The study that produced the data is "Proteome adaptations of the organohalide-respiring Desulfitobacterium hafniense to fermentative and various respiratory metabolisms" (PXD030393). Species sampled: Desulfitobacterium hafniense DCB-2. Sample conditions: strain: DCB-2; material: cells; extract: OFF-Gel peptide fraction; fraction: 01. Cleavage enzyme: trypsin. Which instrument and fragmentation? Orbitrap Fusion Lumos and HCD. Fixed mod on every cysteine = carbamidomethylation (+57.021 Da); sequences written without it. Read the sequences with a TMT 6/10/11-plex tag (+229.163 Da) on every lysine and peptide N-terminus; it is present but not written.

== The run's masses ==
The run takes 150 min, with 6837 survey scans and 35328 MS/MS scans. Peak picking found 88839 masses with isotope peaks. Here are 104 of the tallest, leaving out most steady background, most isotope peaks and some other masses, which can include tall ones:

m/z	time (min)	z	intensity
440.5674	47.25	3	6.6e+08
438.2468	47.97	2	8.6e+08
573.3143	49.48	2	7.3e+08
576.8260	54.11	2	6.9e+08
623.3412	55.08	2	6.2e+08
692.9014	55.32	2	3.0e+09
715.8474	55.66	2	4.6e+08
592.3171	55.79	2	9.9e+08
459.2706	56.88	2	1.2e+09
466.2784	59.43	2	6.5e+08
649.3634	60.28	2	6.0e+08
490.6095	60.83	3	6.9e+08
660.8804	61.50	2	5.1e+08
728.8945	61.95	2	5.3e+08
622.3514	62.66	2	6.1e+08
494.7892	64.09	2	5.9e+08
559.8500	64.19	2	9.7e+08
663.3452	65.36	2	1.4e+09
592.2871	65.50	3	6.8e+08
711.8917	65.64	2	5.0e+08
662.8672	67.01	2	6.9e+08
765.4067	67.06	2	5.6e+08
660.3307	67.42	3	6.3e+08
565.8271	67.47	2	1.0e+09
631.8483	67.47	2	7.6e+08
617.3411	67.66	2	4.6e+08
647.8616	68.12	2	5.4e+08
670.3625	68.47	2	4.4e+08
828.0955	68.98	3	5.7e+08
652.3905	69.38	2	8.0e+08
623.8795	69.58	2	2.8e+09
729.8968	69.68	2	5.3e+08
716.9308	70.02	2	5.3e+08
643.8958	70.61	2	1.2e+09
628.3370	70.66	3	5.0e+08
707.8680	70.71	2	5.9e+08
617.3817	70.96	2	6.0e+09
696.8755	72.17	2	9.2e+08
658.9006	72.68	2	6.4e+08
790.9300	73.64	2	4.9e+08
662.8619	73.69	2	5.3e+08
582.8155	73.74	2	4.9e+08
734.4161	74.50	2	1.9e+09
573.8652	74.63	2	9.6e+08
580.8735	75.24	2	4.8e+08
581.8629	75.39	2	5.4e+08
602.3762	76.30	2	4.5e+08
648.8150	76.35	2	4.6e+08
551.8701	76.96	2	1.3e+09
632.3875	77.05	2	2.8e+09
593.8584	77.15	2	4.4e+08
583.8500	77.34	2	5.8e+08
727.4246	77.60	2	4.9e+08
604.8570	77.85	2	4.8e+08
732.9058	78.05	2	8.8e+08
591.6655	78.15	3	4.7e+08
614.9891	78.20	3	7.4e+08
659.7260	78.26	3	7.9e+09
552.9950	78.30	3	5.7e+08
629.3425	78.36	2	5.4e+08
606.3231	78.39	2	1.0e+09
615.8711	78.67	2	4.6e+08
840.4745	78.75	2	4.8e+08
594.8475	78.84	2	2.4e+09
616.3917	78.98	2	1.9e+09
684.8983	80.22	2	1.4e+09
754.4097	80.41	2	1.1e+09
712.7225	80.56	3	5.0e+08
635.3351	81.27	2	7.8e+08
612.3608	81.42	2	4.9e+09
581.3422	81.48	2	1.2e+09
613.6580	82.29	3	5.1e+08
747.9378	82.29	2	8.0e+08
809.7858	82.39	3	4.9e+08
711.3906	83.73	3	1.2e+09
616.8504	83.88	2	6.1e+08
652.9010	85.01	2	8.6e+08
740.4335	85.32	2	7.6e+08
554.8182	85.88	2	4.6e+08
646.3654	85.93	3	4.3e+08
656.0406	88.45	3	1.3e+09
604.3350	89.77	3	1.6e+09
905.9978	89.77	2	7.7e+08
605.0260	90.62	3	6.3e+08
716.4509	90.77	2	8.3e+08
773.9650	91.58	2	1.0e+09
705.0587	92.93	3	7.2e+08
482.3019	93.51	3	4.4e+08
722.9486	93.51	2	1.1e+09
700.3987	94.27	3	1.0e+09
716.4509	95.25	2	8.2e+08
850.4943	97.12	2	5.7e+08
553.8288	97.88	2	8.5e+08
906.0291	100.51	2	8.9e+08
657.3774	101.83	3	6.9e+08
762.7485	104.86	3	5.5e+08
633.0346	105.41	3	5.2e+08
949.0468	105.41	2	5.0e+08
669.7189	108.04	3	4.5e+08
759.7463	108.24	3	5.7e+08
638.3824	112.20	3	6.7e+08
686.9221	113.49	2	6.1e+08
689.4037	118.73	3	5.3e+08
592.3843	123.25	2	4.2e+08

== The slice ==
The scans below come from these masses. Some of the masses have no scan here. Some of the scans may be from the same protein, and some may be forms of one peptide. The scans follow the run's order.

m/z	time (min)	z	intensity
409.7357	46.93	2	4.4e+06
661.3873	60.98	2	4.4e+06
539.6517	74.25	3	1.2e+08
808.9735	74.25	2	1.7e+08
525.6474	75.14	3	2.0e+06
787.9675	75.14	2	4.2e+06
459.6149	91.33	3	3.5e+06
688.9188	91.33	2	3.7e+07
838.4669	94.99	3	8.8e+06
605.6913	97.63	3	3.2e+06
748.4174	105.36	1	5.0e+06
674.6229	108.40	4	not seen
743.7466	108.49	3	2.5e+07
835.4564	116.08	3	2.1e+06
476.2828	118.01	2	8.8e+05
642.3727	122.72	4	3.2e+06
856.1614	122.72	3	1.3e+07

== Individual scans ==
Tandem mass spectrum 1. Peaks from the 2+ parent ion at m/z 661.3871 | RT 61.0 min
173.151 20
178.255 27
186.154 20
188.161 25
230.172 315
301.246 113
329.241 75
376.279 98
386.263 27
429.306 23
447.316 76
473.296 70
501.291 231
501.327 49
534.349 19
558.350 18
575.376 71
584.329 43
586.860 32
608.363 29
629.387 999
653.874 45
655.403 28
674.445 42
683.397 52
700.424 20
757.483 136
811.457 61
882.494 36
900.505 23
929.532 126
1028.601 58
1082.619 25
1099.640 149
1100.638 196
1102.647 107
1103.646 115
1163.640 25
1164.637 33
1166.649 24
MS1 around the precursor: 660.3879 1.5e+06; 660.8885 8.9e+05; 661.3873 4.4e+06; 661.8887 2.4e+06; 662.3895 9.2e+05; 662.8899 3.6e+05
Assignments: 376.279 [y1], 447.316 [y2], 575.376 [y3], 674.445 [y4], 329.241 [b1], 386.263 [b2], 501.291 [b3], 429.306 [y2-H2O], 558.350 [y3-NH3], 757.483 [y5-CH4SO], 929.532 [y7-CH4SO], 584.329 [b4-CH4SO], 683.397 [b5-CH4SO], 811.457 [b6-CH4SO], 882.494 [b7-CH4SO], 301.246 [a1], 473.296 [a3], 629.387 [precursor-CH4SO^2], 230.172 [whole tag]
Peptide call: VGDM(+15.99)VQAK
Reliability: confident, 99%
Source protein: 4-hydroxy-3-methylbut-2-enyl diphosphate reductase (ispH, B8G2Q3)

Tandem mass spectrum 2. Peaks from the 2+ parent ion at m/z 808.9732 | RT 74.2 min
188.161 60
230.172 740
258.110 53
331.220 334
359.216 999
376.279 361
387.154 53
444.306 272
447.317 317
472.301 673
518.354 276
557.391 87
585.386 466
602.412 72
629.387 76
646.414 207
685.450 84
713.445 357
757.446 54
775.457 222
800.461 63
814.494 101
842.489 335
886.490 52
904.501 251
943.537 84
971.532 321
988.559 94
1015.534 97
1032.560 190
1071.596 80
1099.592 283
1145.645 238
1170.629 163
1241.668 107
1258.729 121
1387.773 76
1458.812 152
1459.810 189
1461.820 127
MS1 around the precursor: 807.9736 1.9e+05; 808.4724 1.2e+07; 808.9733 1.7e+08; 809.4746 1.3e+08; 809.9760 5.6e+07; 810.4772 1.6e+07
Assignments: 376.279 [y1], 447.317 [y2], 518.354 [y3], 646.414 [y4], 775.457 [y5], 904.501 [y6], 1032.560 [y7], 1145.645 [y8], 1258.729 [y9], 359.216 [b1], 472.301 [b2], 585.386 [b3], 713.445 [b4], 842.489 [b5], 971.532 [b6], 1099.592 [b7], 1170.629 [b8], 1241.668 [b9], 629.387 [y4-NH3], 757.446 [y5-H2O], 886.490 [y6-H2O], 1015.534 [y7-NH3], 331.220 [a1], 444.306 [a2], 557.391 [a3], 685.450 [a4], 814.494 [a5], 943.537 [a6], 1071.596 [a7], 800.461 [precursor-NH3^2], 258.110 [internal QE], 387.154 [internal QEE], 230.172 [whole tag]
Peptide call: EILQEEQAAK
Reliability: confident, 99%
Source protein: 4-hydroxy-3-methylbut-2-enyl diphosphate reductase (ispH, B8G2Q3)

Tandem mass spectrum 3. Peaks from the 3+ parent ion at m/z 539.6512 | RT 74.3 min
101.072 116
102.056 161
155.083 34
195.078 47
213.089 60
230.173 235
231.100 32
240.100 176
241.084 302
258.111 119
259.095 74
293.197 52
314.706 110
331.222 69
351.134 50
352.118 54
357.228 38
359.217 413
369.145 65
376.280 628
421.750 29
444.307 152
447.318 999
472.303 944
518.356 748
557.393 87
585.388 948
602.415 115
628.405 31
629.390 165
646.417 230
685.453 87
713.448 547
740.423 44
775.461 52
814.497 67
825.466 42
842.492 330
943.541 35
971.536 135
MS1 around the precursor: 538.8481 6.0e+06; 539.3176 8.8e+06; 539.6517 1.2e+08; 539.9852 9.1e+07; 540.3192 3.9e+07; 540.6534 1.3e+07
The same neutral mass as scan 2, in a different charge state and at about the same time. The peaks in common include that scan's b4, b5, b6, y1, y2, y3, y4 and y5.
Assignments: 376.280 [y1], 447.318 [y2], 518.356 [y3], 646.417 [y4], 775.461 [y5], 359.217 [b1], 472.303 [b2], 585.388 [b3], 713.448 [b4], 842.492 [b5], 971.536 [b6], 628.405 [y4-H2O], 629.390 [y4-NH3], 825.466 [b5-NH3], 331.222 [a1], 444.307 [a2], 557.393 [a3], 685.453 [a4], 814.497 [a5], 943.541 [a6], 231.100 [internal EE-CO], 240.100 [internal QE-H2O], 241.084 [internal EE-H2O], 258.111 [internal QE], 259.095 [internal EE], 101.072 [immonium Q], 102.056 [immonium E], 230.173 [whole tag]
Peptide call: EILQEEQAAK
Reliability: confident, 99%
Source protein: 4-hydroxy-3-methylbut-2-enyl diphosphate reductase (ispH, B8G2Q3)

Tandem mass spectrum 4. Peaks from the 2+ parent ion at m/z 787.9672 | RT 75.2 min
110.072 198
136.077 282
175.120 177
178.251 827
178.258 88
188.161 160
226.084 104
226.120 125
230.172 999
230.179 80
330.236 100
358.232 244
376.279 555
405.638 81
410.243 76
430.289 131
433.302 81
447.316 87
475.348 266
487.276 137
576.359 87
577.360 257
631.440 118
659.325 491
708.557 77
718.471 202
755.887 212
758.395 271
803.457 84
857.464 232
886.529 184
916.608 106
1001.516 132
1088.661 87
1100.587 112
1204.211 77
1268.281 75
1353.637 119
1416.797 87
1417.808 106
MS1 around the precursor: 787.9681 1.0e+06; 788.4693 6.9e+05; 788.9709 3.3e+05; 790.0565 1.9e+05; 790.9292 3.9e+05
Assignments: 376.279 [y1], 475.348 [y2], 631.440 [y4], 718.471 [y5], 916.608 [y7], 1088.661 [y9], 358.232 [b1], 487.276 [b2], 659.325 [b4], 758.395 [b5], 857.464 [b6], 1001.516 [b8], 1100.587 [b9], 330.236 [a1], 230.172 [whole tag]
Peptide call: QEGDVVSGVVK
Reliability: confident, 99%
Source protein: 4-hydroxy-3-methylbut-2-enyl diphosphate reductase (ispH, B8G2Q3)

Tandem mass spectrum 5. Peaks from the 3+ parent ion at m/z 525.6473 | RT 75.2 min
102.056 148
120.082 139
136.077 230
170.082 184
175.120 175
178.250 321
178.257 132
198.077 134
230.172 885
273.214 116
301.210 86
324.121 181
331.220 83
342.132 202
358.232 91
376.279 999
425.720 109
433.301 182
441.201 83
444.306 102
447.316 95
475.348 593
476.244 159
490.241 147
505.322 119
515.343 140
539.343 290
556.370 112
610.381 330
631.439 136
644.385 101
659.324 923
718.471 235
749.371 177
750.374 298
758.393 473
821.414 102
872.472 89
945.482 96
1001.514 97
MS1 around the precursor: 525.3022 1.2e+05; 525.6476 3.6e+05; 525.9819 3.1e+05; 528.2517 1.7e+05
The same neutral mass as scan 4, at another charge and at about the same time. Recurring here: that scan's b1, b4, b5, b8, y1, y2, y4 and y5.
Assignments: 376.279 [y1], 475.348 [y2], 631.439 [y4], 718.471 [y5], 358.232 [b1], 659.324 [b4], 758.393 [b5], 1001.514 [b8], 102.056 [immonium E], 230.172 [whole tag]
Peptide call: QEGDVVSGVVK
Reliability: confident, 99%
Source protein: 4-hydroxy-3-methylbut-2-enyl diphosphate reductase (ispH, B8G2Q3)

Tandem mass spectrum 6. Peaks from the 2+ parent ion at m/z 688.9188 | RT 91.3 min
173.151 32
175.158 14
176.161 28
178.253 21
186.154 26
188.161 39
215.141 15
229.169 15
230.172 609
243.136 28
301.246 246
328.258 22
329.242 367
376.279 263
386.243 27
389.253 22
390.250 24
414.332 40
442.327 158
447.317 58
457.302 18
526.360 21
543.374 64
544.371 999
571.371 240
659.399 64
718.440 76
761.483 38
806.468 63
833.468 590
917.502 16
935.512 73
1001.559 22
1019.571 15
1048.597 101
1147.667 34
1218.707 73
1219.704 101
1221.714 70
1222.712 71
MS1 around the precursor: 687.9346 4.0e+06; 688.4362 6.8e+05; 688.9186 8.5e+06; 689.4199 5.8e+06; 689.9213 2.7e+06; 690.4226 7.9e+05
Assignments: 376.279 [y1], 447.317 [y2], 544.371 [y3], 659.399 [y4], 806.468 [y5], 935.512 [y6], 1048.597 [y7], 329.242 [b1], 442.327 [b2], 571.371 [b3], 718.440 [b4], 833.468 [b5], 1001.559 [b7], 526.360 [y3-H2O], 917.502 [y6-H2O], 301.246 [a1], 414.332 [a2], 543.374 [a3], 215.141 [internal IE-CO], 243.136 [internal IE], 230.172 [whole tag]
Peptide call: VIEFDPAK
Reliability: confident, 99%
Source protein: 4-hydroxy-3-methylbut-2-enyl diphosphate reductase (ispH, B8G2Q3)

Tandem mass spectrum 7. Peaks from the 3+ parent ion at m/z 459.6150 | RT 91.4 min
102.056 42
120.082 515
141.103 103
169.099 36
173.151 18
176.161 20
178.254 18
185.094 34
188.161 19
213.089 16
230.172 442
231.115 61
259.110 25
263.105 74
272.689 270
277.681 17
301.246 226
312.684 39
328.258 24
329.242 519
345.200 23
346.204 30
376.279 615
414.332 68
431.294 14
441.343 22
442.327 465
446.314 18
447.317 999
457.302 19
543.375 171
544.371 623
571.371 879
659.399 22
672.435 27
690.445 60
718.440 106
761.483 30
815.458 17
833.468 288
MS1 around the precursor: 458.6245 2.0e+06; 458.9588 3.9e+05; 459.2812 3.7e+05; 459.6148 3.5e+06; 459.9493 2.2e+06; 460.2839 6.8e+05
Same neutral mass as scan 6, at another charge and at about the same time. The peaks in common include scan 6's b2, b3, b4, b5, y1, y2, y3 and y4.
Assignments: 376.279 [y1], 447.317 [y2], 544.371 [y3], 272.689 [y3^2], 659.399 [y4], 329.242 [b1], 442.327 [b2], 571.371 [b3], 718.440 [b4], 833.468 [b5], 815.458 [b5-H2O], 301.246 [a1], 414.332 [a2], 543.375 [a3], 690.445 [a4], 141.103 [internal PA-CO], 169.099 [internal PA], 185.094 [internal DP-CO], 213.089 [internal DP], 263.105 [internal FD], 102.056 [immonium E], 120.082 [immonium F], 230.172 [whole tag]
Peptide call: VIEFDPAK
Reliability: confident, 99%
Source protein: 4-hydroxy-3-methylbut-2-enyl diphosphate reductase (ispH, B8G2Q3)

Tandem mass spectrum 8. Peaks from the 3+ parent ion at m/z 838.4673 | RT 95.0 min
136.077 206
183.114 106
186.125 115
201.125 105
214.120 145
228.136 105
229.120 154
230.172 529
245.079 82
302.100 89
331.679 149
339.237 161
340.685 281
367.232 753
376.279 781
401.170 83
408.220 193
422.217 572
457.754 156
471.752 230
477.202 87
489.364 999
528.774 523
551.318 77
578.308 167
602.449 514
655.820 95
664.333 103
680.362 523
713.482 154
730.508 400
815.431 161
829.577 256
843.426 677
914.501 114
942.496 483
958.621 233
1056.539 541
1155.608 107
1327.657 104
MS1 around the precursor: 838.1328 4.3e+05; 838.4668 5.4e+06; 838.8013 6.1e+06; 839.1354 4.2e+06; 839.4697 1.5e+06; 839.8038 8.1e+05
Assignments: 376.279 [y1], 489.364 [y2], 602.449 [y3], 730.508 [y4], 829.577 [y5], 958.621 [y6], 367.232 [b1], 551.318 [b3], 680.362 [b4], 340.685 [b4^2], 843.426 [b5], 422.217 [b5^2], 942.496 [b6], 471.752 [b6^2], 1056.539 [b7], 528.774 [b7^2], 1155.608 [b8], 578.308 [b8^2], 1327.657 [b10], 664.333 [b10^2], 713.482 [y4-NH3], 331.679 [b4-H2O^2], 655.820 [b10-NH3^2], 339.237 [a1], 815.431 [a5], 914.501 [a6], 186.125 [internal VN-CO], 201.125 [internal EV-CO], 214.120 [internal VN], 228.136 [internal VQ], 229.120 [internal EV], 245.079 [internal DE], 302.100 [internal GDE], 401.170 [internal VGDE], 477.202 [internal PSEY], 136.077 [immonium Y], 230.172 [whole tag]
Peptide call: HPSEYVNVGDEVEVQILK
Reliability: confident, 99%
Source protein: 4-hydroxy-3-methylbut-2-enyl diphosphate reductase (ispH, B8G2Q3)

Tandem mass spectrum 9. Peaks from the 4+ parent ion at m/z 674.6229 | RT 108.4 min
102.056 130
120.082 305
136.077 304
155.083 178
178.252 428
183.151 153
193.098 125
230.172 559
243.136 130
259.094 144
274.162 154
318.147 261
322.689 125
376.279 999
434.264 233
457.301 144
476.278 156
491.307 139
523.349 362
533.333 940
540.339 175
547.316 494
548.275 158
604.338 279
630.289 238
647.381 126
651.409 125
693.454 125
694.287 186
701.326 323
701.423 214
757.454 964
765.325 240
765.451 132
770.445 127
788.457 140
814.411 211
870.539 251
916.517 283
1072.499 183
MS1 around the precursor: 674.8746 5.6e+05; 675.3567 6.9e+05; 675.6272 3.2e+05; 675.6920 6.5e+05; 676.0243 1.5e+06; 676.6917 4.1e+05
Assignments: 376.279 [y1], 523.349 [y2], 651.409 [y3], 765.451 [y4], 434.264 [b2], 533.333 [b3], 701.423 [b5], 788.457 [b6], 916.517 [b7], 770.445 [b6-H2O], 318.147 [internal PGY], 102.056 [immonium E], 120.082 [immonium F], 136.077 [immonium Y], 230.172 [whole tag]
Peptide call: GFVPASQIQPGYVEDLNQFK
Reliability: probable, 90%
Source protein: 4-hydroxy-3-methylbut-2-enyl diphosphate reductase (ispH, B8G2Q3)

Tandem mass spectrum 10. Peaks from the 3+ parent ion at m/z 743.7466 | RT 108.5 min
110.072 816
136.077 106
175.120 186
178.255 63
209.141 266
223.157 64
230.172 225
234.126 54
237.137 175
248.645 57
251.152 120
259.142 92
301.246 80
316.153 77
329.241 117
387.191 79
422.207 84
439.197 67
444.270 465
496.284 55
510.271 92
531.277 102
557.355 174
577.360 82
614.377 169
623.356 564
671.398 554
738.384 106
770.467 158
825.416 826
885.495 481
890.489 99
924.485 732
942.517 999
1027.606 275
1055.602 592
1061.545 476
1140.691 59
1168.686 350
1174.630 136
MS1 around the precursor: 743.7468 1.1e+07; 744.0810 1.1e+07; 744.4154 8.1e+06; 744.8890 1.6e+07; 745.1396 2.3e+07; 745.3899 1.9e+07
Assignments: 175.120 [y1], 510.271 [y4], 623.356 [y5], 738.384 [y6], 825.416 [y7], 924.485 [y8], 1061.545 [y9], 531.277 [y9^2], 1174.630 [y10], 329.241 [b1], 444.270 [b2], 557.355 [b3], 614.377 [b4], 671.398 [b5], 770.467 [b6], 885.495 [b7], 942.517 [b8], 1055.602 [b9], 1168.686 [b10], 259.142 [y2-NH3], 422.207 [y3-NH3], 301.246 [a1], 1027.606 [a9], 1140.691 [a10], 209.141 [internal HV-CO], 223.157 [internal LH-CO], 237.137 [internal HV], 251.152 [internal LH], 316.153 [internal SDI], 387.191 [internal SDIA], 439.197 [internal HVSD], 110.072 [immonium H], 136.077 [immonium Y], 230.172 [whole tag]
Peptide call: VDIGGVDGLLHVSDIAYTR
Reliability: confident, 99%
Source protein: 4-hydroxy-3-methylbut-2-enyl diphosphate reductase (ispH, B8G2Q3)

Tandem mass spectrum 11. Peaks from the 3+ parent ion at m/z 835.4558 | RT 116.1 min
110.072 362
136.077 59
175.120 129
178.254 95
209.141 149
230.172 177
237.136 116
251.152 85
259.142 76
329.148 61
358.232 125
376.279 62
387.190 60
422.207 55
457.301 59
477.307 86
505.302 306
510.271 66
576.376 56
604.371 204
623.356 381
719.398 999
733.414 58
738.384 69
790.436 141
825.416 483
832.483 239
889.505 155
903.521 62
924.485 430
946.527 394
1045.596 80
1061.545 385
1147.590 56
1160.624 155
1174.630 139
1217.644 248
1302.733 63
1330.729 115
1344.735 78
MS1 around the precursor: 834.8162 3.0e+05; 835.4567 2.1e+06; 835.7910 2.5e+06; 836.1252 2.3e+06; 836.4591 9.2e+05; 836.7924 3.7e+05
Relative to scan 10, this peptide measures about 275.13 Da heavier. The peaks in common include that scan's y1, y4, y5, y6, y7, y8, y9 and y10. Moved by the same mass: that scan's b1 to 604.371 (b4 here), b2 to 719.398 (b5 here), b3 to 832.483 (b6 here), b4 to 889.505 (b7 here), b5 to 946.527 (b8 here).
Assignments: 175.120 [y1], 510.271 [y4], 623.356 [y5], 738.384 [y6], 825.416 [y7], 924.485 [y8], 1061.545 [y9], 1174.630 [y10], 1344.735 [y12], 358.232 [b2], 505.302 [b3], 604.371 [b4], 719.398 [b5], 832.483 [b6], 889.505 [b7], 946.527 [b8], 1045.596 [b9], 1160.624 [b10], 1217.644 [b11], 1330.729 [b12], 259.142 [y2-NH3], 422.207 [y3-NH3], 477.307 [a3], 576.376 [a4], 1302.733 [a12], 209.141 [internal HV-CO], 237.136 [internal HV], 251.152 [internal LH], 329.148 [internal GGVD], 387.190 [internal SDIA], 110.072 [immonium H], 136.077 [immonium Y], 230.172 [whole tag]
Peptide call: GAFVDIGGVDGLLHVSDIAYTR
Reliability: confident, 99%
Source protein: 4-hydroxy-3-methylbut-2-enyl diphosphate reductase (ispH, B8G2Q3)

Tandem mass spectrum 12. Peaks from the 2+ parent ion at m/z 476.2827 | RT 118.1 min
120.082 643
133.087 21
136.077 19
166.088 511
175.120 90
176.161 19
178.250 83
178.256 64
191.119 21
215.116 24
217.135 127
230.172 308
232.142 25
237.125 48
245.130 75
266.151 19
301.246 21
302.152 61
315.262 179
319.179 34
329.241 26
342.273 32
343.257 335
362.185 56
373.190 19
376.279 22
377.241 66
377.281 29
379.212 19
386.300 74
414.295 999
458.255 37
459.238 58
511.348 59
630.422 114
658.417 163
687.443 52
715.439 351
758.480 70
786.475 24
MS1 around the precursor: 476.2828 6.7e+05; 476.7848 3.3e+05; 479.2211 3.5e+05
Assignments: 166.088 [y1], 237.125 [y2], 343.257 [b1], 414.295 [b2], 511.348 [b3], 658.417 [b4], 715.439 [b5], 786.475 [b6], 315.262 [a1], 386.300 [a2], 630.422 [a4], 687.443 [a5], 758.480 [a6], 217.135 [internal PF-CO], 245.130 [internal PF], 302.152 [internal PFG], 373.190 [internal APFG], 120.082 [immonium F], 230.172 [whole tag]
Peptide call: IAPFGAF
Reliability: confident, 98%
Source protein: 4-hydroxy-3-methylbut-2-enyl diphosphate reductase (ispH, B8G2Q3)

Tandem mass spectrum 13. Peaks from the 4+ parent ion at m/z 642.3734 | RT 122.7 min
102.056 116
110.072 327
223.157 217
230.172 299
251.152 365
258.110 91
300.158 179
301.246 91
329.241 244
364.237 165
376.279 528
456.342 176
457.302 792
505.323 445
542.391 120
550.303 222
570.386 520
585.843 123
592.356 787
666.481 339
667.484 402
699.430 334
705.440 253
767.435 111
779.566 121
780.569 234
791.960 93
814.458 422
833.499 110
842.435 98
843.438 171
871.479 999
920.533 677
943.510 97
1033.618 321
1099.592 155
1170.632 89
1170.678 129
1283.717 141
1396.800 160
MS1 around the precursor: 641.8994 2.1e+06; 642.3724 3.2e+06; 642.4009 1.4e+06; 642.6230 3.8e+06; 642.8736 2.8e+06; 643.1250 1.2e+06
Assignments: 376.279 [y1], 505.323 [y2], 592.356 [y3], 705.440 [y4], 833.499 [y5], 920.533 [y6], 1033.618 [y7], 1170.678 [y8], 585.843 [y8^2], 791.960 [y12^2], 329.241 [b1], 457.302 [b2], 570.386 [b3], 699.430 [b4], 814.458 [b5], 871.479 [b6], 1099.592 [b8], 1170.632 [b9], 1283.717 [b10], 1396.800 [b11], 767.435 [b12^2], 301.246 [a1], 542.391 [a3], 223.157 [internal IH-CO], 251.152 [internal IH], 300.158 [internal IDA], 364.237 [internal LIH], 102.056 [immonium E], 110.072 [immonium H], 230.172 [whole tag]
Peptide call: VQLEDGIDALIHISQLSEK
Reliability: confident, 99%
Source protein: 4-hydroxy-3-methylbut-2-enyl diphosphate reductase (ispH, B8G2Q3)

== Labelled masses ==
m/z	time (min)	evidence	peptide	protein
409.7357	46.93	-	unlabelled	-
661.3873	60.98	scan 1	VGDM(+15.99)VQAK	ispH
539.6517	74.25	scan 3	EILQEEQAAK	ispH
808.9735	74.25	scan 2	EILQEEQAAK	ispH
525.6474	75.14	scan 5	QEGDVVSGVVK	ispH
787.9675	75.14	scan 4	QEGDVVSGVVK	ispH
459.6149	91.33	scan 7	VIEFDPAK	ispH
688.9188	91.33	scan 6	VIEFDPAK	ispH
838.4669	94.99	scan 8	HPSEYVNVGDEVEVQILK	ispH
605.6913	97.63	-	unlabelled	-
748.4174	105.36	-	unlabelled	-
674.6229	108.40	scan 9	GFVPASQIQPGYVEDLNQFK	ispH
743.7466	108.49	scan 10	VDIGGVDGLLHVSDIAYTR	ispH
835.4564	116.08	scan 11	GAFVDIGGVDGLLHVSDIAYTR	ispH
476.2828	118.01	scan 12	IAPFGAF	ispH
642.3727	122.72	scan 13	VQLEDGIDALIHISQLSEK	ispH
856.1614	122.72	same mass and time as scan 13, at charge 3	VQLEDGIDALIHISQLSEK	ispH

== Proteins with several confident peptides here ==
- Scans 1, 2, 3, 4, 5, 6, 7, 8, 9, 10, 11, 12 and 13: 10 peptides of 4-hydroxy-3-methylbut-2-enyl diphosphate reductase (ispH, B8G2Q3). These scans cover residues 408-427, 435-442, 451-460, 469-479, 485-506, 509-526, 566-591 and 602-609 of its 661 residues.